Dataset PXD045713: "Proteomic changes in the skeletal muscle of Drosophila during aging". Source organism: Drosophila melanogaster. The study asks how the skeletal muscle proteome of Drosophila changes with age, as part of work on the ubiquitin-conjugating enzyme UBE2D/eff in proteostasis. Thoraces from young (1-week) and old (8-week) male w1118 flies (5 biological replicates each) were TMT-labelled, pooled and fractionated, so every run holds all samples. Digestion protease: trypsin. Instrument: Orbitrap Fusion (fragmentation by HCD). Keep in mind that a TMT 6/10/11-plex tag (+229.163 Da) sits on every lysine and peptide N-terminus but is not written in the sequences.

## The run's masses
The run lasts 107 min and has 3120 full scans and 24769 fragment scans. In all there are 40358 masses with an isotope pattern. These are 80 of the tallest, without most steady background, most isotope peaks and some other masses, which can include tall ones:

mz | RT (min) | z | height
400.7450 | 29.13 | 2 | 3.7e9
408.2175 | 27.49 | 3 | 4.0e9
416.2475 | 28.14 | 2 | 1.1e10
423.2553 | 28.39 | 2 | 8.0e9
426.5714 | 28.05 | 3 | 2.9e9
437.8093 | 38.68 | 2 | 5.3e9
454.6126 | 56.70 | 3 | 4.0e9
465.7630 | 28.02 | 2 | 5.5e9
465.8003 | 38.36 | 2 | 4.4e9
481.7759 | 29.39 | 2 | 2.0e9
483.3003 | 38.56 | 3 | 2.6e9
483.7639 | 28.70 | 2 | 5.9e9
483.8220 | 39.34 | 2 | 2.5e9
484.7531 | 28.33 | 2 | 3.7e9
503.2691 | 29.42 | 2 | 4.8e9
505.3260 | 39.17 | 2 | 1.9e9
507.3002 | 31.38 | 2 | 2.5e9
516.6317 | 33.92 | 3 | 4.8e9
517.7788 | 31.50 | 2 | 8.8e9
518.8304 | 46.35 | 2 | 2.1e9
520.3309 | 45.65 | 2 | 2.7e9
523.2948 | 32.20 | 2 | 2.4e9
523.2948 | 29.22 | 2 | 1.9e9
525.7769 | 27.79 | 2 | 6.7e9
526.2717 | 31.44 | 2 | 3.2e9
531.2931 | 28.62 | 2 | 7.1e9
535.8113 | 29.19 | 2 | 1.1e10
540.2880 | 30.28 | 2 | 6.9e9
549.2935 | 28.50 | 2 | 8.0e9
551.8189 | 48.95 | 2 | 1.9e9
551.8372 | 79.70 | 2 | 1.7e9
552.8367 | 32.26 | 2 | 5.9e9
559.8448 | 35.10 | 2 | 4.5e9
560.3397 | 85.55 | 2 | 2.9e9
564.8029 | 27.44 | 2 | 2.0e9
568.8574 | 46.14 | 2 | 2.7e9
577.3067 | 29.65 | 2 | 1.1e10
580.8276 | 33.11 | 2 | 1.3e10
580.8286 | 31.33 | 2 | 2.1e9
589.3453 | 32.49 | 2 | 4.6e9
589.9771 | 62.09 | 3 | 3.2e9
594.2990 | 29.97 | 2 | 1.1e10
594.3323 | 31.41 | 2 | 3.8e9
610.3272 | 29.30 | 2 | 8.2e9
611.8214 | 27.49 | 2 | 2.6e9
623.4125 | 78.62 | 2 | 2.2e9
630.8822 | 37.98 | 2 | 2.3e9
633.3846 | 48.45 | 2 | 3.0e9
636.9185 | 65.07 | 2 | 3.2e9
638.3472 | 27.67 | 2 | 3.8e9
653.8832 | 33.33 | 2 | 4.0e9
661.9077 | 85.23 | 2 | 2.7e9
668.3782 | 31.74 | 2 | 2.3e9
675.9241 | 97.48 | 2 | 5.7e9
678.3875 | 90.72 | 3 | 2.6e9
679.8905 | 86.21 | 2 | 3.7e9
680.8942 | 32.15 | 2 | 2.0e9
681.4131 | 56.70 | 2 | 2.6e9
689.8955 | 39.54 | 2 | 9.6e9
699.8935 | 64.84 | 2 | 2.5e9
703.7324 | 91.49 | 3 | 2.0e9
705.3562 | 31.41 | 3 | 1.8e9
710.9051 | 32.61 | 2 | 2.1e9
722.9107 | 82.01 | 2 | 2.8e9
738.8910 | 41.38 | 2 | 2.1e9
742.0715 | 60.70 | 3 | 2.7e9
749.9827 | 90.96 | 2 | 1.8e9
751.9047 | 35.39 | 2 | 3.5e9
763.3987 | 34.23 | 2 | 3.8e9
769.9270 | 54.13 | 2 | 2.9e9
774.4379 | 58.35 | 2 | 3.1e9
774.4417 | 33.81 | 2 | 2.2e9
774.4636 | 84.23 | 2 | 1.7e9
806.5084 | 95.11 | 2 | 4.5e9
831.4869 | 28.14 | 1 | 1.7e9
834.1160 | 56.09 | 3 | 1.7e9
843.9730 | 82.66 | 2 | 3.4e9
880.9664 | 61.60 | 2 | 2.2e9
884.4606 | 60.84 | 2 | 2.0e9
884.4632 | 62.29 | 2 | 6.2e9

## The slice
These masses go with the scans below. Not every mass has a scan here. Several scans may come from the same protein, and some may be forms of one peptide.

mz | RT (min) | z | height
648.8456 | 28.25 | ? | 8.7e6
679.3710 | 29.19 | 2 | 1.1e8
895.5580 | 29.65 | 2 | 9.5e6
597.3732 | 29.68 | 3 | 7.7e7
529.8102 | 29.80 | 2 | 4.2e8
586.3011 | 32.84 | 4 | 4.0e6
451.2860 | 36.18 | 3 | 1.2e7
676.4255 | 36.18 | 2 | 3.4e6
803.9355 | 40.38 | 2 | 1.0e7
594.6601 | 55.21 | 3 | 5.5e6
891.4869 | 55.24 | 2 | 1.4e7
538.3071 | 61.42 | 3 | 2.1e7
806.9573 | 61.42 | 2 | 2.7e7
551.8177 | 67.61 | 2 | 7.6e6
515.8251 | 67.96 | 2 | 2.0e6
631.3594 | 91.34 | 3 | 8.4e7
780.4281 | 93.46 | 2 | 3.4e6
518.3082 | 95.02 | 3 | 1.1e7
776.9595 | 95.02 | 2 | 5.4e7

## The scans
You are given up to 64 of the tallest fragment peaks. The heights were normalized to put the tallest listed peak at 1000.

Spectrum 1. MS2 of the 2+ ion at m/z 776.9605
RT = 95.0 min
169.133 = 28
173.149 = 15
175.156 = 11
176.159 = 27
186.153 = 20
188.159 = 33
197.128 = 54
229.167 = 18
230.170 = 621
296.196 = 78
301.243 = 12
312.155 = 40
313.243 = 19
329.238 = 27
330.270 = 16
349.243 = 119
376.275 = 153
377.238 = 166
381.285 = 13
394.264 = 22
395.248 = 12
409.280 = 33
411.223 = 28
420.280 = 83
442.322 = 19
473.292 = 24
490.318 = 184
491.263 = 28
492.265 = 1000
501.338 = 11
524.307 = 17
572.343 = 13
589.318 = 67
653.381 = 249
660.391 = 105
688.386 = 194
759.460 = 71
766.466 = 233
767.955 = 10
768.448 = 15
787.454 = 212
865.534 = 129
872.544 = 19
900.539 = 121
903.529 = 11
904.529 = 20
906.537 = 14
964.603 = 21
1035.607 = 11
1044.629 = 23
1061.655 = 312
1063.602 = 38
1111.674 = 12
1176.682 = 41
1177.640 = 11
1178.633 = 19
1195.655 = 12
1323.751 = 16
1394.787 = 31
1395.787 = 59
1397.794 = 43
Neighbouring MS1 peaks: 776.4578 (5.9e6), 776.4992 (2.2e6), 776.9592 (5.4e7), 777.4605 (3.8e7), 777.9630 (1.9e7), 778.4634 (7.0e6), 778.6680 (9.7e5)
Best candidate: FDPVVLYNK 99%
Source protein: Inwardly rectifying potassium channel 2, isoform D (Irk2, A0A0B4LHI9)
Assigned peaks:
169.133 = 28 int. PV-CO
173.149 = 15 none
175.156 = 11 none
176.159 = 27 none
186.153 = 20 none
188.159 = 33 none
197.128 = 54 int. PV
229.167 = 18 none
230.170 = 621 intact tag
296.196 = 78 int. PVV
301.243 = 12 none
312.155 = 40 int. DPV
313.243 = 19 none
329.238 = 27 none
330.270 = 16 none
349.243 = 119 a1
376.275 = 153 y1
377.238 = 166 b1
381.285 = 13 none
394.264 = 22 none
395.248 = 12 none
409.280 = 33 int. PVVL
411.223 = 28 int. DPVV
420.280 = 83 none
442.322 = 19 none
473.292 = 24 y2-NH3
490.318 = 184 y2
491.263 = 28 none
492.265 = 1000 b2
501.338 = 11 none
524.307 = 17 none
572.343 = 13 int. PVVLY
589.318 = 67 b3
653.381 = 249 y3
660.391 = 105 a4
688.386 = 194 b4
759.460 = 71 a5
766.466 = 233 y4
767.955 = 10 parent-H2O++
768.448 = 15 parent-NH3++
787.454 = 212 b5
865.534 = 129 y5
872.544 = 19 a6
900.539 = 121 b6
903.529 = 11 none
904.529 = 20 none
906.537 = 14 none
964.603 = 21 y6
1035.607 = 11 a7
1044.629 = 23 y7-NH3
1061.655 = 312 y7
1063.602 = 38 b7
1111.674 = 12 none
1176.682 = 41 y8
1177.640 = 11 b8
1178.633 = 19 none
1195.655 = 12 none
1323.751 = 16 none
1394.787 = 31 none
1395.787 = 59 none
1397.794 = 43 none

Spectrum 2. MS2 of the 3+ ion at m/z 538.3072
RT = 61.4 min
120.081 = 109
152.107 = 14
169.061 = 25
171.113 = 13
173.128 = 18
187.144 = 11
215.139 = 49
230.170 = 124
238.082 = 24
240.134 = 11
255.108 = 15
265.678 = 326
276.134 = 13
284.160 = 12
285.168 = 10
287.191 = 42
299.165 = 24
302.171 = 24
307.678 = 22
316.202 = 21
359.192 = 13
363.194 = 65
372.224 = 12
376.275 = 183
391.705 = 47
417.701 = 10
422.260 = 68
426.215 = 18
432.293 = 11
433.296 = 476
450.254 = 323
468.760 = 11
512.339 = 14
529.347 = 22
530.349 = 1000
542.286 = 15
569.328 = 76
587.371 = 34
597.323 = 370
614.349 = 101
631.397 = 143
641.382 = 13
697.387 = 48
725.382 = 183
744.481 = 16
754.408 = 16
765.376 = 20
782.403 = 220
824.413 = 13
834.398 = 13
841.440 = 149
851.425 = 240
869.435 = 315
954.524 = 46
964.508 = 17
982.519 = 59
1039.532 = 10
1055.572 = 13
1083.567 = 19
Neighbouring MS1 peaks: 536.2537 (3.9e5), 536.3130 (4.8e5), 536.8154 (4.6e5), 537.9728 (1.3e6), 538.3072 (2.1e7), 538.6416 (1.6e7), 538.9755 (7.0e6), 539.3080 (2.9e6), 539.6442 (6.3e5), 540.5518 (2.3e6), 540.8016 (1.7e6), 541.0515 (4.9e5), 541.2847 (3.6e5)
Best candidate: GYFQGSLTPGK 99%
Source protein: RE03883p (Dmel\CG13321, Q7JZZ3)
Assigned peaks:
120.081 = 109 F immonium
152.107 = 14 none
169.061 = 25 none
171.113 = 13 none
173.128 = 18 none
187.144 = 11 int. LT-CO
215.139 = 49 int. LT
230.170 = 124 intact tag
238.082 = 24 none
240.134 = 11 none
255.108 = 15 none
265.678 = 326 y3++
276.134 = 13 int. FQ
284.160 = 12 int. SLT-H2O
285.168 = 10 none
287.191 = 42 b1
299.165 = 24 none
302.171 = 24 int. SLT
307.678 = 22 none
316.202 = 21 y4++
359.192 = 13 int. GSLT
363.194 = 65 none
372.224 = 12 none
376.275 = 183 y1
391.705 = 47 none
417.701 = 10 none
422.260 = 68 a2
426.215 = 18 none
432.293 = 11 none
433.296 = 476 y2
450.254 = 323 b2
468.760 = 11 none
512.339 = 14 y3-H2O
529.347 = 22 none
530.349 = 1000 y3
542.286 = 15 none
569.328 = 76 a3
587.371 = 34 none
597.323 = 370 b3
614.349 = 101 none
631.397 = 143 y4
641.382 = 13 none
697.387 = 48 a4
725.382 = 183 b4
744.481 = 16 y5
754.408 = 16 a5
765.376 = 20 b5-NH3
782.403 = 220 b5
824.413 = 13 none
834.398 = 13 none
841.440 = 149 a6
851.425 = 240 b6-H2O
869.435 = 315 b6
954.524 = 46 a7
964.508 = 17 b7-H2O
982.519 = 59 b7
1039.532 = 10 none
1055.572 = 13 a8
1083.567 = 19 b8

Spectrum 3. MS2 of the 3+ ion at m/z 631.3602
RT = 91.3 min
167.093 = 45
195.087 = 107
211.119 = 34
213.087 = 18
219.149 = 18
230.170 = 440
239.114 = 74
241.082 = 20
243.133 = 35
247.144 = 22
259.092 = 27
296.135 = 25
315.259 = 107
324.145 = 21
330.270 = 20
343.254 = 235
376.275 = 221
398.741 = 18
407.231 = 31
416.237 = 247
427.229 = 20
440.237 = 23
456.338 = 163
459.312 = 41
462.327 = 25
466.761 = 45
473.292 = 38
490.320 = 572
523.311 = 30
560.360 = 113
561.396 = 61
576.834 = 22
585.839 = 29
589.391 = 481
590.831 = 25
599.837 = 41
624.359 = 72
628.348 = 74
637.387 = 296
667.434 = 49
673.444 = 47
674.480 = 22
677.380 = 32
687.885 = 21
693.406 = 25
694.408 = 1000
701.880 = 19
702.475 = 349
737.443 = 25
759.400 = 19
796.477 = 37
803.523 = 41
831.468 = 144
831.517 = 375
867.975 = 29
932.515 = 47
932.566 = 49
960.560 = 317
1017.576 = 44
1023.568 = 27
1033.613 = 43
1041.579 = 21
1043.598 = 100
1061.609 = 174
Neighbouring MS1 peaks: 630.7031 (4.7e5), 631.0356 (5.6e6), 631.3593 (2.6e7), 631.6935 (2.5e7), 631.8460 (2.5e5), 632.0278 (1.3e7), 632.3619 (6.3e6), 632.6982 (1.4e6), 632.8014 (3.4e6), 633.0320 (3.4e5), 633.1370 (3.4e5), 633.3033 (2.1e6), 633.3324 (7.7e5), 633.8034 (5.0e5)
Best candidate: IFVLEETHGFNK 99%
Source protein: CAAX prenyl protease (ste24a, Q7K172)
Assigned peaks:
167.093 = 45 int. HG-CO
195.087 = 107 int. HG
211.119 = 34 int. TH-CO
213.087 = 18 none
219.149 = 18 int. FV-CO
230.170 = 440 intact tag
239.114 = 74 int. TH
241.082 = 20 int. EE-H2O
243.133 = 35 int. LE
247.144 = 22 int. FV
259.092 = 27 int. EE
296.135 = 25 int. THG
315.259 = 107 a1
324.145 = 21 none
330.270 = 20 none
343.254 = 235 b1
376.275 = 221 y1
398.741 = 18 none
407.231 = 31 none
416.237 = 247 y5++
427.229 = 20 none
440.237 = 23 none
456.338 = 163 none
459.312 = 41 none
462.327 = 25 a2
466.761 = 45 y6++
473.292 = 38 y2-NH3
490.320 = 572 b2
523.311 = 30 none
560.360 = 113 none
561.396 = 61 a3
576.834 = 22 none
585.839 = 29 none
589.391 = 481 b3
590.831 = 25 b8-H2O++
599.837 = 41 b8++
624.359 = 72 none
628.348 = 74 b9++
637.387 = 296 y3
667.434 = 49 none
673.444 = 47 none
674.480 = 22 a4
677.380 = 32 y4-NH3
687.885 = 21 none
693.406 = 25 none
694.408 = 1000 y4
701.880 = 19 b10++
702.475 = 349 b4
737.443 = 25 none
759.400 = 19 none
796.477 = 37 none
803.523 = 41 a5
831.468 = 144 y5
831.517 = 375 b5
867.975 = 29 none
932.515 = 47 y6
932.566 = 49 a6
960.560 = 317 b6
1017.576 = 44 none
1023.568 = 27 none
1033.613 = 43 a7
1041.579 = 21 none
1043.598 = 100 b7-H2O
1061.609 = 174 b7
Probably co-isolated: IIPNESGTLITM(+15.99)K/3 at m/z 631.04, with b2 456.338 | y2 523.311 | y3 624.359 | b4 667.434 | y4 737.443 | b5 796.477 | b8 1041.579

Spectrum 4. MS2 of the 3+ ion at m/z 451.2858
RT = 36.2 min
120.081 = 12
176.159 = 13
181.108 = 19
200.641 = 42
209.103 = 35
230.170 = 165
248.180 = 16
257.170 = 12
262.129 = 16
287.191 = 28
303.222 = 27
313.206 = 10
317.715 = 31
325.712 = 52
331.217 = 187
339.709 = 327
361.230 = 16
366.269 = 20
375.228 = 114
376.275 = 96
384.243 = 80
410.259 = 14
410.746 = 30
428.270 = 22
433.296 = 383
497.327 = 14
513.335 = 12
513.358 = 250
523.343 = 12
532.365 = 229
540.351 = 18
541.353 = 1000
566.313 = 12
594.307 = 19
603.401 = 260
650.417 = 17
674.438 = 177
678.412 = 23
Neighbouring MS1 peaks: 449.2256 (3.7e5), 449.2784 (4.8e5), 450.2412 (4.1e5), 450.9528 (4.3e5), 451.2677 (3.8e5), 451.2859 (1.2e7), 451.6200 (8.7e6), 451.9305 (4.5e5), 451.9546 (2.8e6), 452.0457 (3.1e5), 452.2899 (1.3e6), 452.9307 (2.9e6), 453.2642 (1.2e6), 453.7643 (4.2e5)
Best candidate: TPLHAAVGK 99%
Source protein: FI04528p (CG31284-RA, B5X0K8)
Assigned peaks:
120.081 = 12 none
176.159 = 13 none
181.108 = 19 int. HA-CO
200.641 = 42 none
209.103 = 35 int. HA
230.170 = 165 intact tag
248.180 = 16 none
257.170 = 12 none
262.129 = 16 none
287.191 = 28 none
303.222 = 27 a1
313.206 = 10 none
317.715 = 31 none
325.712 = 52 none
331.217 = 187 b1
339.709 = 327 b4++
361.230 = 16 none
366.269 = 20 none
375.228 = 114 b5++
376.275 = 96 y1
384.243 = 80 none
410.259 = 14 b2-H2O
410.746 = 30 b6++
428.270 = 22 b2
433.296 = 383 y2
497.327 = 14 none
513.335 = 12 none
513.358 = 250 a3
523.343 = 12 b3-H2O
532.365 = 229 y3
540.351 = 18 none
541.353 = 1000 b3
566.313 = 12 none
594.307 = 19 none
603.401 = 260 y4
650.417 = 17 a4
674.438 = 177 y5
678.412 = 23 b4

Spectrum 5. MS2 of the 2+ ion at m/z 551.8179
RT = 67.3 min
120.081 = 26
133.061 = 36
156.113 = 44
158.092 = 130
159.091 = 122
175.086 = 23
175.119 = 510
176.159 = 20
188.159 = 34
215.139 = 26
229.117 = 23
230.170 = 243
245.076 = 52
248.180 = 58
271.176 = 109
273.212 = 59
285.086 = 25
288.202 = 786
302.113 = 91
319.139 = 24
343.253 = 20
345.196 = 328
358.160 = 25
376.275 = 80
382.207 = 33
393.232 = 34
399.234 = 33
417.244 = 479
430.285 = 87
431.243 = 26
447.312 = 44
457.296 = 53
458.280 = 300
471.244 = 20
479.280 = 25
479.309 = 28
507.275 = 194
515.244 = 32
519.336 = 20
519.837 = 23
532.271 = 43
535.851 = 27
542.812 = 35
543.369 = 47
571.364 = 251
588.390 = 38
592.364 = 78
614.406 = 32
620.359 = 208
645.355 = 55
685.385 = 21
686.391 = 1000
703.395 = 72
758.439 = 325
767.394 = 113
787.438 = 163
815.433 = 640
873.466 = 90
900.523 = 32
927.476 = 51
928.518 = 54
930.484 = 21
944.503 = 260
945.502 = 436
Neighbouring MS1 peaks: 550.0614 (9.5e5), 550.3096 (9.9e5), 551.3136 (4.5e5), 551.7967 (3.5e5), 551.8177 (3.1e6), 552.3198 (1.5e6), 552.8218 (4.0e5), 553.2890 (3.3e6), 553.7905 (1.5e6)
Best candidate: DLIDELR 50% / DLLDELR 50%
The I/L forms fit the peaks equally well.
Source protein: asparaginase (CG-6428, Q9W4N6)
Assigned peaks (best match):
120.081 = 26 none
133.061 = 36 none
156.113 = 44 none
158.092 = 130 y1-NH3
159.091 = 122 none
175.086 = 23 none
175.119 = 510 y1
176.159 = 20 none
188.159 = 34 none
215.139 = 26 none
229.117 = 23 int. ID
230.170 = 243 intact tag
245.076 = 52 int. DE
248.180 = 58 none
271.176 = 109 y2-NH3
273.212 = 59 none
285.086 = 25 none
288.202 = 786 y2
302.113 = 91 none
319.139 = 24 none
343.253 = 20 none
345.196 = 328 b1
358.160 = 25 int. IDE
376.275 = 80 none
382.207 = 33 none
393.232 = 34 none
399.234 = 33 y3-H2O
417.244 = 479 y3
430.285 = 87 a2
431.243 = 26 none
447.312 = 44 none
457.296 = 53 none
458.280 = 300 b2
471.244 = 20 int. LIDE
479.280 = 25 none
479.309 = 28 none
507.275 = 194 none
515.244 = 32 y4-NH3
519.336 = 20 none
519.837 = 23 none
532.271 = 43 y4
535.851 = 27 none
542.812 = 35 parent-H2O++
543.369 = 47 a3
571.364 = 251 b3
588.390 = 38 none
592.364 = 78 none
614.406 = 32 none
620.359 = 208 none
645.355 = 55 y5
685.385 = 21 none
686.391 = 1000 b4
703.395 = 72 none
758.439 = 325 y6
767.394 = 113 none
787.438 = 163 a5
815.433 = 640 b5
873.466 = 90 none
900.523 = 32 a6
927.476 = 51 none
928.518 = 54 b6
930.484 = 21 none
944.503 = 260 none
945.502 = 436 none

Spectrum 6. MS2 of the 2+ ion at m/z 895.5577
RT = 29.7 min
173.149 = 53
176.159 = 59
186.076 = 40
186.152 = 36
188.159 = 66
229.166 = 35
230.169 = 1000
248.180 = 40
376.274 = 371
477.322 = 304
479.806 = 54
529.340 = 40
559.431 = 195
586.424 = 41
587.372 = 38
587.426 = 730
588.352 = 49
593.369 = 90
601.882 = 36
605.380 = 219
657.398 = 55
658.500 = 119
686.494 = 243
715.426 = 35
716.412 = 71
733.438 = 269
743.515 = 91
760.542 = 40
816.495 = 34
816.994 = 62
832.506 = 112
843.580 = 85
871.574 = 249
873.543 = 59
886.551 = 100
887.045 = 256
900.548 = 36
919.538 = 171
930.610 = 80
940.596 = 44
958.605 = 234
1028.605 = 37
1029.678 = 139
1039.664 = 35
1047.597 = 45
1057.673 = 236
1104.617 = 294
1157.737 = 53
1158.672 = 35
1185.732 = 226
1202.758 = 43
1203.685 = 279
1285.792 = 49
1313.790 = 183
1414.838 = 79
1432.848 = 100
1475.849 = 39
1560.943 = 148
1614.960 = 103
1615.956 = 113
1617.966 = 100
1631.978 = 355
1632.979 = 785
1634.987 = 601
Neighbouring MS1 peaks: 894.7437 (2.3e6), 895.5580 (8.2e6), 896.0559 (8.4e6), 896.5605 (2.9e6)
Best candidate: KVGQSVQQTK 99%
Source protein: RH51979p (CG1648, Q8IGD2)
Assigned peaks:
173.149 = 53 none
176.159 = 59 none
186.076 = 40 none
186.152 = 36 none
188.159 = 66 none
229.166 = 35 none
230.169 = 1000 intact tag
248.180 = 40 none
376.274 = 371 y1
477.322 = 304 y2
479.806 = 54 b5++
529.340 = 40 b6++
559.431 = 195 a1
586.424 = 41 none
587.372 = 38 y3-H2O
587.426 = 730 b1
588.352 = 49 y3-NH3
593.369 = 90 b7++
601.882 = 36 none
605.380 = 219 y3
657.398 = 55 b8++
658.500 = 119 a2
686.494 = 243 b2
715.426 = 35 y4-H2O
716.412 = 71 y4-NH3
733.438 = 269 y4
743.515 = 91 b3
760.542 = 40 none
816.495 = 34 none
816.994 = 62 none
832.506 = 112 y5
843.580 = 85 a4
871.574 = 249 b4
873.543 = 59 none
886.551 = 100 parent-H2O++
887.045 = 256 parent-NH3++
900.548 = 36 none
919.538 = 171 y6
930.610 = 80 a5
940.596 = 44 b5-H2O
958.605 = 234 b5
1028.605 = 37 none
1029.678 = 139 a6
1039.664 = 35 b6-H2O
1047.597 = 45 y7
1057.673 = 236 b6
1104.617 = 294 y8
1157.737 = 53 a7
1158.672 = 35 none
1185.732 = 226 b7
1202.758 = 43 none
1203.685 = 279 y9
1285.792 = 49 a8
1313.790 = 183 b8
1414.838 = 79 b9
1432.848 = 100 none
1475.849 = 39 none
1560.943 = 148 none
1614.960 = 103 none
1615.956 = 113 none
1617.966 = 100 none
1631.978 = 355 none
1632.979 = 785 none
1634.987 = 601 none

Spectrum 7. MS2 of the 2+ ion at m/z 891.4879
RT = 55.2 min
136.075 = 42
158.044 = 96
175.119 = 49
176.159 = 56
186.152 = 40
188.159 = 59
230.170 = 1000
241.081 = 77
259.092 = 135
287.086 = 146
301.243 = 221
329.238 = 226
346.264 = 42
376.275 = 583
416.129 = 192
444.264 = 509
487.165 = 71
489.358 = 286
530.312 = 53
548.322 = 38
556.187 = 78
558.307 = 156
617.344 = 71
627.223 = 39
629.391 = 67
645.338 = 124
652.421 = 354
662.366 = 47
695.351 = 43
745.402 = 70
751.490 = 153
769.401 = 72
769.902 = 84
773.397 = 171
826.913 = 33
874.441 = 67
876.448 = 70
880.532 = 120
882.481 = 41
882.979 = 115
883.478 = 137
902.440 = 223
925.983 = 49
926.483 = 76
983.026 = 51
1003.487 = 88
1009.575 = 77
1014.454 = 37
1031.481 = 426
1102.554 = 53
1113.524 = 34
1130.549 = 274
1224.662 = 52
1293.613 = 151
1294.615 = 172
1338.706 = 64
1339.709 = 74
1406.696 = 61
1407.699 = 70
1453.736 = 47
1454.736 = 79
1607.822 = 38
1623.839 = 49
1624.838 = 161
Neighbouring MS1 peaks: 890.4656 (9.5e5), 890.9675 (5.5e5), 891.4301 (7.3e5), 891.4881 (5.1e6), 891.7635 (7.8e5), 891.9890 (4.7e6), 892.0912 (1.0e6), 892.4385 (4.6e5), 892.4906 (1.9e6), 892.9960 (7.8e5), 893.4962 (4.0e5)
Best candidate: VDNSQEEVYLK 99%
Source protein: Axotactin (axo, M9PE65)
Assigned peaks:
136.075 = 42 Y immonium
158.044 = 96 none
175.119 = 49 none
176.159 = 56 none
186.152 = 40 none
188.159 = 59 none
230.170 = 1000 intact tag
241.081 = 77 int. EE-H2O
259.092 = 135 int. EE
287.086 = 146 none
301.243 = 221 a1
329.238 = 226 b1
346.264 = 42 none
376.275 = 583 y1
416.129 = 192 none
444.264 = 509 b2
487.165 = 71 none
489.358 = 286 y2
530.312 = 53 a3
548.322 = 38 none
556.187 = 78 none
558.307 = 156 b3
617.344 = 71 a4
627.223 = 39 none
629.391 = 67 none
645.338 = 124 b4
652.421 = 354 y3
662.366 = 47 none
695.351 = 43 none
745.402 = 70 a5
751.490 = 153 y4
769.401 = 72 none
769.902 = 84 none
773.397 = 171 b5
826.913 = 33 none
874.441 = 67 a6
876.448 = 70 none
880.532 = 120 y5
882.481 = 41 parent-H2O++
882.979 = 115 parent-NH3++
883.478 = 137 parent-NH3++ isotope
902.440 = 223 b6
925.983 = 49 none
926.483 = 76 none
983.026 = 51 none
1003.487 = 88 a7
1009.575 = 77 y6
1014.454 = 37 b7-NH3
1031.481 = 426 b7
1102.554 = 53 a8
1113.524 = 34 b8-NH3
1130.549 = 274 b8
1224.662 = 52 y8
1293.613 = 151 b9
1294.615 = 172 b9 isotope
1338.706 = 64 y9
1339.709 = 74 y9 isotope
1406.696 = 61 b10
1407.699 = 70 b10 isotope
1453.736 = 47 y10
1454.736 = 79 y10 isotope
1607.822 = 38 none
1623.839 = 49 none
1624.838 = 161 none

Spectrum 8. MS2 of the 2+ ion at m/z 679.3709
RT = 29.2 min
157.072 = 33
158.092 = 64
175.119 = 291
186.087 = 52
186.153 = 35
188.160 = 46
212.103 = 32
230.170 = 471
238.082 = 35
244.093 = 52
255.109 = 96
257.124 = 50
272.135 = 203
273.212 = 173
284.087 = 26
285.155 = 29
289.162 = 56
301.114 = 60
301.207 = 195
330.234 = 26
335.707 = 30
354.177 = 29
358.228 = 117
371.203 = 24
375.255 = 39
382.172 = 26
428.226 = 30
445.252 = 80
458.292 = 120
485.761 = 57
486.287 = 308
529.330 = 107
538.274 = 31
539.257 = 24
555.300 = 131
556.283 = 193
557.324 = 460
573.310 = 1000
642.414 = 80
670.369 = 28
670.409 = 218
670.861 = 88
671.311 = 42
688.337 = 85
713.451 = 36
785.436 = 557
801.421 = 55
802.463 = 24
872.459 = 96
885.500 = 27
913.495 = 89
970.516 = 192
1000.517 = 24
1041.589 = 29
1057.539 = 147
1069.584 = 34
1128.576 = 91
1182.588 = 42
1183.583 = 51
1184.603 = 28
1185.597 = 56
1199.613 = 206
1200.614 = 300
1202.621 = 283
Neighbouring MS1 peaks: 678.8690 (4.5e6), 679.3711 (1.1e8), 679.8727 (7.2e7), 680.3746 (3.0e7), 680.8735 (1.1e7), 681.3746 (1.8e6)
Best candidate: AGQAIDQGVNR 99%
Source protein: RH51979p (CG1648, Q8IGD2)
Assigned peaks:
157.072 = 33 none
158.092 = 64 y1-NH3
175.119 = 291 y1
186.087 = 52 int. GQ
186.153 = 35 none
188.160 = 46 none
212.103 = 32 none
230.170 = 471 intact tag
238.082 = 35 none
244.093 = 52 int. DQ
255.109 = 96 none
257.124 = 50 int. GQA
272.135 = 203 y2-NH3
273.212 = 173 a1
284.087 = 26 none
285.155 = 29 int. QGV
289.162 = 56 y2
301.114 = 60 int. DQG
301.207 = 195 b1
330.234 = 26 a2
335.707 = 30 none
354.177 = 29 none
358.228 = 117 b2
371.203 = 24 y3-NH3
375.255 = 39 none
382.172 = 26 none
428.226 = 30 y4-NH3
445.252 = 80 y4
458.292 = 120 a3
485.761 = 57 none
486.287 = 308 b3
529.330 = 107 a4
538.274 = 31 none
539.257 = 24 none
555.300 = 131 none
556.283 = 193 y5-NH3
557.324 = 460 b4
573.310 = 1000 y5
642.414 = 80 a5
670.369 = 28 parent-H2O++
670.409 = 218 b5
670.861 = 88 parent-NH3++
671.311 = 42 y6-NH3
688.337 = 85 y6
713.451 = 36 none
785.436 = 557 b6
801.421 = 55 y7
802.463 = 24 none
872.459 = 96 y8
885.500 = 27 a7
913.495 = 89 b7
970.516 = 192 b8
1000.517 = 24 y9
1041.589 = 29 a9
1057.539 = 147 y10
1069.584 = 34 b9
1128.576 = 91 none
1182.588 = 42 none
1183.583 = 51 none
1184.603 = 28 none
1185.597 = 56 none
1199.613 = 206 none
1200.614 = 300 none
1202.621 = 283 none

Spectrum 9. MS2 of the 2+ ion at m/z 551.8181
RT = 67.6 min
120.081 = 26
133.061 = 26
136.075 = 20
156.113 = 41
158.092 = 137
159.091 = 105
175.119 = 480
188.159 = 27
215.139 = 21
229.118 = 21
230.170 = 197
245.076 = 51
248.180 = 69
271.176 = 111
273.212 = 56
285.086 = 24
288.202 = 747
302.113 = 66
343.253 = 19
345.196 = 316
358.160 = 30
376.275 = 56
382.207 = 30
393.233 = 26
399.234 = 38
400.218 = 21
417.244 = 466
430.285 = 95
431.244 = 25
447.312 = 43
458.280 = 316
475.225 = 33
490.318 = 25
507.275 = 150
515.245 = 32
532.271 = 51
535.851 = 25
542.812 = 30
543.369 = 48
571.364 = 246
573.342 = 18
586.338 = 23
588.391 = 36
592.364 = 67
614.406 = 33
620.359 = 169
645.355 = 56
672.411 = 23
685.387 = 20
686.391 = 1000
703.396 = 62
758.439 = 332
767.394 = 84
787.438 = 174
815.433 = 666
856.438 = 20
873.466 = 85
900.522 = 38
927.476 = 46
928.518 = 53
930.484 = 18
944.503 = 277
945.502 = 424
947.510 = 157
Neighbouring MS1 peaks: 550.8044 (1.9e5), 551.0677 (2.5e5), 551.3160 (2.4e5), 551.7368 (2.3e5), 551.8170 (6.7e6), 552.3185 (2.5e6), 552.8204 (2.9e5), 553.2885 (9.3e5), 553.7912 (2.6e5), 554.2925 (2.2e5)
Best candidate: DLIDELR 50% / DLLDELR 50%
The I/L forms fit the peaks equally well.
Source protein: asparaginase (CG-6428, Q9W4N6)
Assigned peaks (best match):
120.081 = 26 none
133.061 = 26 none
136.075 = 20 none
156.113 = 41 none
158.092 = 137 y1-NH3
159.091 = 105 none
175.119 = 480 y1
188.159 = 27 none
215.139 = 21 none
229.118 = 21 int. ID
230.170 = 197 intact tag
245.076 = 51 int. DE
248.180 = 69 none
271.176 = 111 y2-NH3
273.212 = 56 none
285.086 = 24 none
288.202 = 747 y2
302.113 = 66 none
343.253 = 19 none
345.196 = 316 b1
358.160 = 30 int. IDE
376.275 = 56 none
382.207 = 30 none
393.233 = 26 none
399.234 = 38 y3-H2O
400.218 = 21 y3-NH3
417.244 = 466 y3
430.285 = 95 a2
431.244 = 25 none
447.312 = 43 none
458.280 = 316 b2
475.225 = 33 none
490.318 = 25 none
507.275 = 150 none
515.245 = 32 y4-NH3
532.271 = 51 y4
535.851 = 25 none
542.812 = 30 parent-H2O++
543.369 = 48 a3
571.364 = 246 b3
573.342 = 18 none
586.338 = 23 none
588.391 = 36 none
592.364 = 67 none
614.406 = 33 none
620.359 = 169 none
645.355 = 56 y5
672.411 = 23 none
685.387 = 20 none
686.391 = 1000 b4
703.396 = 62 none
758.439 = 332 y6
767.394 = 84 none
787.438 = 174 a5
815.433 = 666 b5
856.438 = 20 none
873.466 = 85 none
900.522 = 38 a6
927.476 = 46 none
928.518 = 53 b6
930.484 = 18 none
944.503 = 277 none
945.502 = 424 none
947.510 = 157 none

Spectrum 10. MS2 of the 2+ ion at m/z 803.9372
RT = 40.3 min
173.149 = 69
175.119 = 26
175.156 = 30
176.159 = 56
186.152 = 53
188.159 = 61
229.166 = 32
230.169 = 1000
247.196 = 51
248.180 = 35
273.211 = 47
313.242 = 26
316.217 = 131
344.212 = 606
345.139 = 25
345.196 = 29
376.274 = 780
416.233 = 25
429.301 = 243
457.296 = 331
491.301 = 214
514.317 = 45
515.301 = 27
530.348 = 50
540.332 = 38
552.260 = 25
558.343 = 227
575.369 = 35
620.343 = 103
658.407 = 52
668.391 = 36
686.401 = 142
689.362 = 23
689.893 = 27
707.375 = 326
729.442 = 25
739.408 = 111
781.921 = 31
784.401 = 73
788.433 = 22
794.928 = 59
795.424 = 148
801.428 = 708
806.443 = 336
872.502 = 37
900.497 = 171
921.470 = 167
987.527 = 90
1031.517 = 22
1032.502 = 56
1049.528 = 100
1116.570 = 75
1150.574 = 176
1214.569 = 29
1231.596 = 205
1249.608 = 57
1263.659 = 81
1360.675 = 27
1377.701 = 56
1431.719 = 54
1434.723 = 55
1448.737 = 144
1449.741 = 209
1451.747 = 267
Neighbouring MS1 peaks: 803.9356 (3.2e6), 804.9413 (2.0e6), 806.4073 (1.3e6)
Best candidate: NLTQDVSEDK 99%
Source protein: Syncrip, isoform J (Syp, A0A0B4KHT5)
Assigned peaks:
173.149 = 69 none
175.119 = 26 none
175.156 = 30 none
176.159 = 56 none
186.152 = 53 none
188.159 = 61 none
229.166 = 32 none
230.169 = 1000 intact tag
247.196 = 51 none
248.180 = 35 none
273.211 = 47 none
313.242 = 26 none
316.217 = 131 a1
344.212 = 606 b1
345.139 = 25 int. TQD
345.196 = 29 none
376.274 = 780 y1
416.233 = 25 none
429.301 = 243 a2
457.296 = 331 b2
491.301 = 214 y2
514.317 = 45 none
515.301 = 27 none
530.348 = 50 a3
540.332 = 38 b3-H2O
552.260 = 25 none
558.343 = 227 b3
575.369 = 35 none
620.343 = 103 y3
658.407 = 52 a4
668.391 = 36 b4-H2O
686.401 = 142 b4
689.362 = 23 y4-H2O
689.893 = 27 none
707.375 = 326 y4
729.442 = 25 none
739.408 = 111 none
781.921 = 31 none
784.401 = 73 b5-NH3
788.433 = 22 y5-H2O
794.928 = 59 parent-H2O++
795.424 = 148 parent-NH3++
801.428 = 708 b5
806.443 = 336 y5
872.502 = 37 a6
900.497 = 171 b6
921.470 = 167 y6
987.527 = 90 b7
1031.517 = 22 y7-H2O
1032.502 = 56 y7-NH3
1049.528 = 100 y7
1116.570 = 75 b8
1150.574 = 176 y8
1214.569 = 29 b9-NH3
1231.596 = 205 b9
1249.608 = 57 none
1263.659 = 81 y9
1360.675 = 27 none
1377.701 = 56 none
1431.719 = 54 none
1434.723 = 55 none
1448.737 = 144 none
1449.741 = 209 none
1451.747 = 267 none

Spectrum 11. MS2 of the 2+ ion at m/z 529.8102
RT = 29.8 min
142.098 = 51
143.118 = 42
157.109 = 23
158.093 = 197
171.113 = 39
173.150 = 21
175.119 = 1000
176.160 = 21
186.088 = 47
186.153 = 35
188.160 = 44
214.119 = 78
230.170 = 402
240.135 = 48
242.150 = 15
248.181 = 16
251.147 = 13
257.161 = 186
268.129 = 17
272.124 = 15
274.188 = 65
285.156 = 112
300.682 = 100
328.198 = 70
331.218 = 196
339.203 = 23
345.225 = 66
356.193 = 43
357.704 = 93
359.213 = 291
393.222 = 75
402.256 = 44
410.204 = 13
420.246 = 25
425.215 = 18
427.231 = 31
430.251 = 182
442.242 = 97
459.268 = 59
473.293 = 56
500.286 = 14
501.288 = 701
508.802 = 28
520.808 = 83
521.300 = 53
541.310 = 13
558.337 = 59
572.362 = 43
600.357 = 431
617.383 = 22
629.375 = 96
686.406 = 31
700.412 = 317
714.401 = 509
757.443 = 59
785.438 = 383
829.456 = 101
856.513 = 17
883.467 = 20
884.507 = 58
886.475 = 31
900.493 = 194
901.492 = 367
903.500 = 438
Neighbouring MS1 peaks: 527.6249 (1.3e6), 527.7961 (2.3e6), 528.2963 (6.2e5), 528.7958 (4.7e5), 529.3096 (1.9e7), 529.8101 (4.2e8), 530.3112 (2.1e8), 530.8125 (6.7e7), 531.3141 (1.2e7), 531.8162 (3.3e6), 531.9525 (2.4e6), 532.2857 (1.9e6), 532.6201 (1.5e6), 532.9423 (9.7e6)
Best candidate: EAAVNAVR 99%
Source protein: Syncrip, isoform J (Syp, A0A0B4KHT5)
Assigned peaks:
142.098 = 51 none
143.118 = 42 int. AV-CO
157.109 = 23 y1-H2O
158.093 = 197 y1-NH3
171.113 = 39 int. AV
173.150 = 21 none
175.119 = 1000 y1
176.160 = 21 none
186.088 = 47 int. NA
186.153 = 35 none
188.160 = 44 none
214.119 = 78 int. VN
230.170 = 402 intact tag
240.135 = 48 none
242.150 = 15 int. AAV
248.181 = 16 none
251.147 = 13 none
257.161 = 186 y2-NH3
268.129 = 17 none
272.124 = 15 none
274.188 = 65 y2
285.156 = 112 int. AVN
300.682 = 100 none
328.198 = 70 y3-NH3
331.218 = 196 a1
339.203 = 23 none
345.225 = 66 y3
356.193 = 43 int. AAVN
357.704 = 93 none
359.213 = 291 b1
393.222 = 75 none
402.256 = 44 a2
410.204 = 13 none
420.246 = 25 none
425.215 = 18 none
427.231 = 31 none
430.251 = 182 b2
442.242 = 97 y4-NH3
459.268 = 59 y4
473.293 = 56 a3
500.286 = 14 none
501.288 = 701 b3
508.802 = 28 none
520.808 = 83 parent-H2O++
521.300 = 53 parent-NH3++
541.310 = 13 y5-NH3
558.337 = 59 y5
572.362 = 43 a4
600.357 = 431 b4
617.383 = 22 none
629.375 = 96 y6
686.406 = 31 a5
700.412 = 317 y7
714.401 = 509 b5
757.443 = 59 a6
785.438 = 383 b6
829.456 = 101 none
856.513 = 17 a7
883.467 = 20 none
884.507 = 58 b7
886.475 = 31 none
900.493 = 194 none
901.492 = 367 none
903.500 = 438 none

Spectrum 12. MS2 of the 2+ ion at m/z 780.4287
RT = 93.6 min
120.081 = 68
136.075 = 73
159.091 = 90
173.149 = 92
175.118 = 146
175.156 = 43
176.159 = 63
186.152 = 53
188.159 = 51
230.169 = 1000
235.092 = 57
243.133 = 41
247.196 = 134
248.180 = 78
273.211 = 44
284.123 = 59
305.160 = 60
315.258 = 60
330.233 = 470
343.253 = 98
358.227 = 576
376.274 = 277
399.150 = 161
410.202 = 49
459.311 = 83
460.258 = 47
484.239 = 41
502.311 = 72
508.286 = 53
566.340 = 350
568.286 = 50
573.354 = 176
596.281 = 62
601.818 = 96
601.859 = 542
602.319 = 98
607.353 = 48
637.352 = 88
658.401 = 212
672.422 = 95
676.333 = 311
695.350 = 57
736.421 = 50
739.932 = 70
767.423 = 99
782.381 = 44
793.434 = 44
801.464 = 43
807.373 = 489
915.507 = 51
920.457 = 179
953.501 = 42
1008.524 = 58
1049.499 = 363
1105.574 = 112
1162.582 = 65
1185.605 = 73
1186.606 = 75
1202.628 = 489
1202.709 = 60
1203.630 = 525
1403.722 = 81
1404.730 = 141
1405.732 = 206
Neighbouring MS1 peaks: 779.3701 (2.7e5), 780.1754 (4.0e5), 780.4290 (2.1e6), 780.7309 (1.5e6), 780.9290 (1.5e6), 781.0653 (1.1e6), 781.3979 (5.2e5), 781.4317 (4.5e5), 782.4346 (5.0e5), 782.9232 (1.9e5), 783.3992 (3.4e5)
Best candidate: QPPTNWVSVFR 99%
Source protein: Maltase A3 (Mal-A3, P07192)
Assigned peaks:
120.081 = 68 F immonium
136.075 = 73 none
159.091 = 90 W immonium
173.149 = 92 none
175.118 = 146 y1
175.156 = 43 none
176.159 = 63 none
186.152 = 53 none
188.159 = 51 none
230.169 = 1000 intact tag
235.092 = 57 none
243.133 = 41 none
247.196 = 134 none
248.180 = 78 none
273.211 = 44 none
284.123 = 59 none
305.160 = 60 y2-NH3
315.258 = 60 none
330.233 = 470 a1
343.253 = 98 none
358.227 = 576 b1
376.274 = 277 none
399.150 = 161 none
410.202 = 49 int. PPTN
459.311 = 83 none
460.258 = 47 none
484.239 = 41 none
502.311 = 72 none
508.286 = 53 y4
566.340 = 350 none
568.286 = 50 none
573.354 = 176 none
596.281 = 62 int. PPTNW
601.818 = 96 y10++
601.859 = 542 none
602.319 = 98 y10++ isotope
607.353 = 48 y5
637.352 = 88 none
658.401 = 212 none
672.422 = 95 none
676.333 = 311 none
695.350 = 57 int. PPTNWV
736.421 = 50 none
739.932 = 70 none
767.423 = 99 b5
782.381 = 44 none
793.434 = 44 y6
801.464 = 43 none
807.373 = 489 none
915.507 = 51 none
920.457 = 179 none
953.501 = 42 b6
1008.524 = 58 y8
1049.499 = 363 none
1105.574 = 112 y9
1162.582 = 65 none
1185.605 = 73 y10-NH3
1186.606 = 75 y10-NH3 isotope
1202.628 = 489 y10
1202.709 = 60 none
1203.630 = 525 y10 isotope
1403.722 = 81 none
1404.730 = 141 none
1405.732 = 206 none

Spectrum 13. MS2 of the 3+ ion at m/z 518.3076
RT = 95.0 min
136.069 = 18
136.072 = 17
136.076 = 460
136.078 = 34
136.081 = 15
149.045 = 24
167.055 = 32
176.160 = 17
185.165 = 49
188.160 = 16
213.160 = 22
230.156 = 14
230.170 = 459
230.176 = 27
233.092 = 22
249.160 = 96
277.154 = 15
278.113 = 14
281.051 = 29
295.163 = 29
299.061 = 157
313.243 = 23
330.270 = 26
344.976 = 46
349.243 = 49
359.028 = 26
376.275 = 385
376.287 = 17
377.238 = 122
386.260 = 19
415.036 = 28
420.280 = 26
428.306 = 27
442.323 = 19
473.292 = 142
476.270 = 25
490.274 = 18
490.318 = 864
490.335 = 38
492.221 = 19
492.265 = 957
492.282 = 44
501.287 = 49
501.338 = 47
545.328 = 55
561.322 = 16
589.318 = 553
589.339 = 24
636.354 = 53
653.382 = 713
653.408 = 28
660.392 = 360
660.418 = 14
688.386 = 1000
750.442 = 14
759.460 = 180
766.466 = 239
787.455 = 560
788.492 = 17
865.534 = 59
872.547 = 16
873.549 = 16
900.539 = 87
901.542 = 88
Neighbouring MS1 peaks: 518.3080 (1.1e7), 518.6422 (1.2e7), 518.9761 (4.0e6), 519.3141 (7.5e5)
Same neutral mass as scan 1, in a different charge state and at about the same time. The peaks in common include that scan's b4, b5, b6, y1, y2, y3, y4 and y5.
Best candidate: FDPVVLYNK 99%
Source protein: Inwardly rectifying potassium channel 2, isoform D (Irk2, A0A0B4LHI9)
Assigned peaks:
136.069 = 18 none
136.072 = 17 none
136.076 = 460 Y immonium
136.078 = 34 none
136.081 = 15 none
149.045 = 24 none
167.055 = 32 none
176.160 = 17 none
185.165 = 49 int. VL-CO
188.160 = 16 none
213.160 = 22 int. VL
230.156 = 14 none
230.170 = 459 intact tag
230.176 = 27 none
233.092 = 22 none
249.160 = 96 int. LY-CO
277.154 = 15 int. LY
278.113 = 14 int. YN
281.051 = 29 none
295.163 = 29 none
299.061 = 157 none
313.243 = 23 none
330.270 = 26 none
344.976 = 46 none
349.243 = 49 a1
359.028 = 26 none
376.275 = 385 y1
376.287 = 17 none
377.238 = 122 b1
386.260 = 19 none
415.036 = 28 none
420.280 = 26 none
428.306 = 27 none
442.323 = 19 none
473.292 = 142 y2-NH3
476.270 = 25 none
490.274 = 18 none
490.318 = 864 y2
490.335 = 38 none
492.221 = 19 none
492.265 = 957 b2
492.282 = 44 none
501.287 = 49 none
501.338 = 47 none
545.328 = 55 none
561.322 = 16 a3
589.318 = 553 b3
589.339 = 24 none
636.354 = 53 y3-NH3
653.382 = 713 y3
653.408 = 28 none
660.392 = 360 a4
660.418 = 14 none
688.386 = 1000 b4
750.442 = 14 none
759.460 = 180 a5
766.466 = 239 y4
787.455 = 560 b5
788.492 = 17 none
865.534 = 59 y5
872.547 = 16 a6
873.549 = 16 a6 isotope
900.539 = 87 b6
901.542 = 88 b6 isotope

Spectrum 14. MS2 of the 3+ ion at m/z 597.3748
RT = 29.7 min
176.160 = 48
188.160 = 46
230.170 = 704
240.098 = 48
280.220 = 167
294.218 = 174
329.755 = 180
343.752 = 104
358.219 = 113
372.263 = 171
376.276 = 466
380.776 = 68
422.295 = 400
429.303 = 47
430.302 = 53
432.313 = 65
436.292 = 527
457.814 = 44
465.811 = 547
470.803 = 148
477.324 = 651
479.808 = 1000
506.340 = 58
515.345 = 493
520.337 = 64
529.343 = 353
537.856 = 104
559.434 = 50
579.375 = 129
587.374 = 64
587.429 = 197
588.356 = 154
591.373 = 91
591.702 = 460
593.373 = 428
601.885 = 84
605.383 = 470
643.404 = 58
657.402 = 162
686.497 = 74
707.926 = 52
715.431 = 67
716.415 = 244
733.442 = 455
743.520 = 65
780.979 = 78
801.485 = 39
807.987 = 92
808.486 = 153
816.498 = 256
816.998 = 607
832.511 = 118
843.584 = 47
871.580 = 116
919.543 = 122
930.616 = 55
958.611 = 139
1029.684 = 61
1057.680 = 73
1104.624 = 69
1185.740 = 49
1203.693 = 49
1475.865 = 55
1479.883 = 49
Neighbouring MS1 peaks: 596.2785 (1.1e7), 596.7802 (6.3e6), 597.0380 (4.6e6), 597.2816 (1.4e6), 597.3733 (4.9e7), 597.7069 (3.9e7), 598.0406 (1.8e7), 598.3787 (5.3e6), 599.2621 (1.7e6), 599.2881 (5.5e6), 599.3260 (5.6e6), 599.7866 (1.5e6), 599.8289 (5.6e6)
Same neutral mass as scan 6, at another charge and at about the same time. The peaks in common include scan 6's y1, y2, y3, y4, y5, y6, y8 and y9.
Best candidate: KVGQSVQQTK 99%
Source protein: RH51979p (CG1648, Q8IGD2)
Assigned peaks:
176.160 = 48 none
188.160 = 46 none
230.170 = 704 intact tag
240.098 = 48 none
280.220 = 167 none
294.218 = 174 b1++
329.755 = 180 none
343.752 = 104 b2++
358.219 = 113 y4-H2O++
372.263 = 171 b3++
376.276 = 466 y1
380.776 = 68 none
422.295 = 400 none
429.303 = 47 none
430.302 = 53 none
432.313 = 65 none
436.292 = 527 b4++
457.814 = 44 none
465.811 = 547 none
470.803 = 148 b5-H2O++
477.324 = 651 y2
479.808 = 1000 b5++
506.340 = 58 none
515.345 = 493 none
520.337 = 64 b6-H2O++
529.343 = 353 b6++
537.856 = 104 none
559.434 = 50 a1
579.375 = 129 none
587.374 = 64 y3-H2O
587.429 = 197 b1
588.356 = 154 y3-NH3
591.373 = 91 parent-H2O+++
591.702 = 460 parent-NH3+++
593.373 = 428 b7++
601.885 = 84 none
605.383 = 470 y3
643.404 = 58 none
657.402 = 162 b8++
686.497 = 74 b2
707.926 = 52 b9++
715.431 = 67 y4-H2O
716.415 = 244 y4-NH3
733.442 = 455 y4
743.520 = 65 b3
780.979 = 78 none
801.485 = 39 none
807.987 = 92 none
808.486 = 153 none
816.498 = 256 none
816.998 = 607 none
832.511 = 118 y5
843.584 = 47 a4
871.580 = 116 b4
919.543 = 122 y6
930.616 = 55 a5
958.611 = 139 b5
1029.684 = 61 a6
1057.680 = 73 b6
1104.624 = 69 y8
1185.740 = 49 b7
1203.693 = 49 y9
1475.865 = 55 none
1479.883 = 49 none

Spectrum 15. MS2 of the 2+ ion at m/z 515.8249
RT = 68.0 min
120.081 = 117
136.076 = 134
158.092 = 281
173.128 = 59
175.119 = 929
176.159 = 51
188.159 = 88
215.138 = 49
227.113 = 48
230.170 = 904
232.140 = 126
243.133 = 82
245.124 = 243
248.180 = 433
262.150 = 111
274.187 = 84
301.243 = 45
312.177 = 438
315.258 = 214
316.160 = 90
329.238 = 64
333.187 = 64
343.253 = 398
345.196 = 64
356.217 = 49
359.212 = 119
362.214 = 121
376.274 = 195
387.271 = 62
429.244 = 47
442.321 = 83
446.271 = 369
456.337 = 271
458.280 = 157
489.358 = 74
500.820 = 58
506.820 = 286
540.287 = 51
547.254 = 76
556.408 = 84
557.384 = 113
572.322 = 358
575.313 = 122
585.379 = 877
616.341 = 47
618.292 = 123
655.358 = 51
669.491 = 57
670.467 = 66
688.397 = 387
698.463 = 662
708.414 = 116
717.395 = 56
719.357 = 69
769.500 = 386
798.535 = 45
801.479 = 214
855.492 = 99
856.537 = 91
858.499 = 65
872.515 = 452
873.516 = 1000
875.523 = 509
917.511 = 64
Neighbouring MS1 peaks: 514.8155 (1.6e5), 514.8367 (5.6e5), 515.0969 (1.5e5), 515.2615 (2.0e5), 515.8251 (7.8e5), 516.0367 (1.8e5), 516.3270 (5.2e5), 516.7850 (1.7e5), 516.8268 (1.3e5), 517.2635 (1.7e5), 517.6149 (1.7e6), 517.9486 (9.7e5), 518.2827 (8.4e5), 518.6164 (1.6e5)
Best candidate: LLELASR 99%
Source protein: RH72958p (Dmel\CG2076, Q9VZ34)
Assigned peaks:
120.081 = 117 none
136.076 = 134 none
158.092 = 281 y1-NH3
173.128 = 59 none
175.119 = 929 y1
176.159 = 51 none
188.159 = 88 none
215.138 = 49 int. LE-CO
227.113 = 48 none
230.170 = 904 intact tag
232.140 = 126 none
243.133 = 82 int. LE
245.124 = 243 y2-NH3
248.180 = 433 none
262.150 = 111 y2
274.187 = 84 none
301.243 = 45 none
312.177 = 438 none
315.258 = 214 a1
316.160 = 90 y3-NH3
329.238 = 64 none
333.187 = 64 y3
343.253 = 398 b1
345.196 = 64 none
356.217 = 49 int. LEL
359.212 = 119 none
362.214 = 121 none
376.274 = 195 none
387.271 = 62 none
429.244 = 47 y4-NH3
442.321 = 83 none
446.271 = 369 y4
456.337 = 271 b2
458.280 = 157 none
489.358 = 74 none
500.820 = 58 none
506.820 = 286 parent-H2O++
540.287 = 51 none
547.254 = 76 none
556.408 = 84 none
557.384 = 113 a3
572.322 = 358 none
575.313 = 122 y5
585.379 = 877 b3
616.341 = 47 none
618.292 = 123 none
655.358 = 51 none
669.491 = 57 none
670.467 = 66 a4
688.397 = 387 y6
698.463 = 662 b4
708.414 = 116 none
717.395 = 56 none
719.357 = 69 none
769.500 = 386 b5
798.535 = 45 none
801.479 = 214 none
855.492 = 99 none
856.537 = 91 b6
858.499 = 65 none
872.515 = 452 none
873.516 = 1000 none
875.523 = 509 none
917.511 = 64 none

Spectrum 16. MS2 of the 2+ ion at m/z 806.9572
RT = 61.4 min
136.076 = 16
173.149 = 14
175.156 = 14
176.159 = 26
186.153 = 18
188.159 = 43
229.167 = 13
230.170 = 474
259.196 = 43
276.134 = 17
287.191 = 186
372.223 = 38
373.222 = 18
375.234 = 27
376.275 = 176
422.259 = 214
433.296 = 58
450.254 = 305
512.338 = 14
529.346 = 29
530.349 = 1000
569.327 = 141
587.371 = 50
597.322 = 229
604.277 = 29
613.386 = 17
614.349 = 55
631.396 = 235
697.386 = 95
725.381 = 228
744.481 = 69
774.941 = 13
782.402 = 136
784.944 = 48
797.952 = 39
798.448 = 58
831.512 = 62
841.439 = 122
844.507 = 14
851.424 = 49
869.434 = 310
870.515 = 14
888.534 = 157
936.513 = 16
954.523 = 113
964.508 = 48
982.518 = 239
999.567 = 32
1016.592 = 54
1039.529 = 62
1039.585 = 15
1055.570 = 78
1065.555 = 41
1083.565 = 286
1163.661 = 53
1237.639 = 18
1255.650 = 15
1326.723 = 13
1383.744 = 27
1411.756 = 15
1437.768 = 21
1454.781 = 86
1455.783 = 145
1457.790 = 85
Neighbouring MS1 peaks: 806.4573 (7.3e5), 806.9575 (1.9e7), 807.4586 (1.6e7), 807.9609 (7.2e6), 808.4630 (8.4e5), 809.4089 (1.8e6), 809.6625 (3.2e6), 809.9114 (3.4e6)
Same neutral mass as scan 2, at another charge and at about the same time. Recurring here: that scan's b6, b7, b8, y1, y2, y3, y4 and y5.
Best candidate: GYFQGSLTPGK 99%
Source protein: RE03883p (Dmel\CG13321, Q7JZZ3)
Assigned peaks:
136.076 = 16 Y immonium
173.149 = 14 none
175.156 = 14 none
176.159 = 26 none
186.153 = 18 none
188.159 = 43 none
229.167 = 13 none
230.170 = 474 intact tag
259.196 = 43 a1
276.134 = 17 int. FQ
287.191 = 186 b1
372.223 = 38 none
373.222 = 18 none
375.234 = 27 none
376.275 = 176 y1
422.259 = 214 a2
433.296 = 58 y2
450.254 = 305 b2
512.338 = 14 y3-H2O
529.346 = 29 none
530.349 = 1000 y3
569.327 = 141 a3
587.371 = 50 none
597.322 = 229 b3
604.277 = 29 none
613.386 = 17 y4-H2O
614.349 = 55 none
631.396 = 235 y4
697.386 = 95 a4
725.381 = 228 b4
744.481 = 69 y5
774.941 = 13 none
782.402 = 136 b5
784.944 = 48 none
797.952 = 39 parent-H2O++
798.448 = 58 parent-NH3++
831.512 = 62 y6
841.439 = 122 a6
844.507 = 14 none
851.424 = 49 b6-H2O
869.434 = 310 b6
870.515 = 14 y7-H2O
888.534 = 157 y7
936.513 = 16 none
954.523 = 113 a7
964.508 = 48 b7-H2O
982.518 = 239 b7
999.567 = 32 y8-NH3
1016.592 = 54 y8
1039.529 = 62 none
1039.585 = 15 none
1055.570 = 78 a8
1065.555 = 41 b8-H2O
1083.565 = 286 b8
1163.661 = 53 y9
1237.639 = 18 b10
1255.650 = 15 none
1326.723 = 13 y10
1383.744 = 27 none
1411.756 = 15 none
1437.768 = 21 none
1454.781 = 86 none
1455.783 = 145 none
1457.790 = 85 none

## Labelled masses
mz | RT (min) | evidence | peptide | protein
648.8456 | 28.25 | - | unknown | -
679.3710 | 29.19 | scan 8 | AGQAIDQGVNR | RH51979p (Q8IGD2)
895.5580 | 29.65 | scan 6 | KVGQSVQQTK | RH51979p (Q8IGD2)
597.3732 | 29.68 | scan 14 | KVGQSVQQTK | RH51979p (Q8IGD2)
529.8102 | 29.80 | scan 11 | EAAVNAVR | Syp
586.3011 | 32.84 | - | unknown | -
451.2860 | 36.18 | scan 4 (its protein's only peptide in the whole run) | TPLHAAVGK | FI04528p (B5X0K8) (rests on one peptide)
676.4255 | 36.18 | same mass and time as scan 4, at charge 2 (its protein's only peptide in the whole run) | TPLHAAVGK | FI04528p (B5X0K8) (rests on one peptide)
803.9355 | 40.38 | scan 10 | NLTQDVSEDK | Syp
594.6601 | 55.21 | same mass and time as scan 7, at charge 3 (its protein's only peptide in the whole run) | VDNSQEEVYLK | axo (rests on one peptide)
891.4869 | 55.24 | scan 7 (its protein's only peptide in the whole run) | VDNSQEEVYLK | axo (rests on one peptide)
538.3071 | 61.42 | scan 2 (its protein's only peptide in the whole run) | GYFQGSLTPGK | RE03883p (Q7JZZ3) (rests on one peptide)
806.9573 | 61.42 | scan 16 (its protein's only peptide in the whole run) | GYFQGSLTPGK | RE03883p (Q7JZZ3) (rests on one peptide)
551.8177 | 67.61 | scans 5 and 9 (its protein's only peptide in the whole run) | DLIDELR (I or L uncertain) | asparaginase (Q9W4N6) (rests on one peptide)
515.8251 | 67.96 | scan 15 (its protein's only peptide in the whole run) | LLELASR | RH72958p (Q9VZ34) (rests on one peptide)
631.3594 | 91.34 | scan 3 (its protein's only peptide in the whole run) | IFVLEETHGFNK | ste24a (rests on one peptide)
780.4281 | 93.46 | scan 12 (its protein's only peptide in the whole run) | QPPTNWVSVFR | Mal-A3 (rests on one peptide)
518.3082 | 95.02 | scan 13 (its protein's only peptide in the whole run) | FDPVVLYNK | Irk2 (rests on one peptide)
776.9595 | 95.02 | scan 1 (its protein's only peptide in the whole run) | FDPVVLYNK | Irk2 (rests on one peptide)

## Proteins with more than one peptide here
- Scans 6, 8 and 14: 2 peptides of RH51979p (CG1648, Q8IGD2). These scans cover residues 59-68 and 93-103 of its 241 residues.
- Scans 10 and 11: 2 peptides of Syncrip, isoform J (Syp, A0A0B4KHT5). These scans cover residues 258-265 and 388-397 of its 761 residues.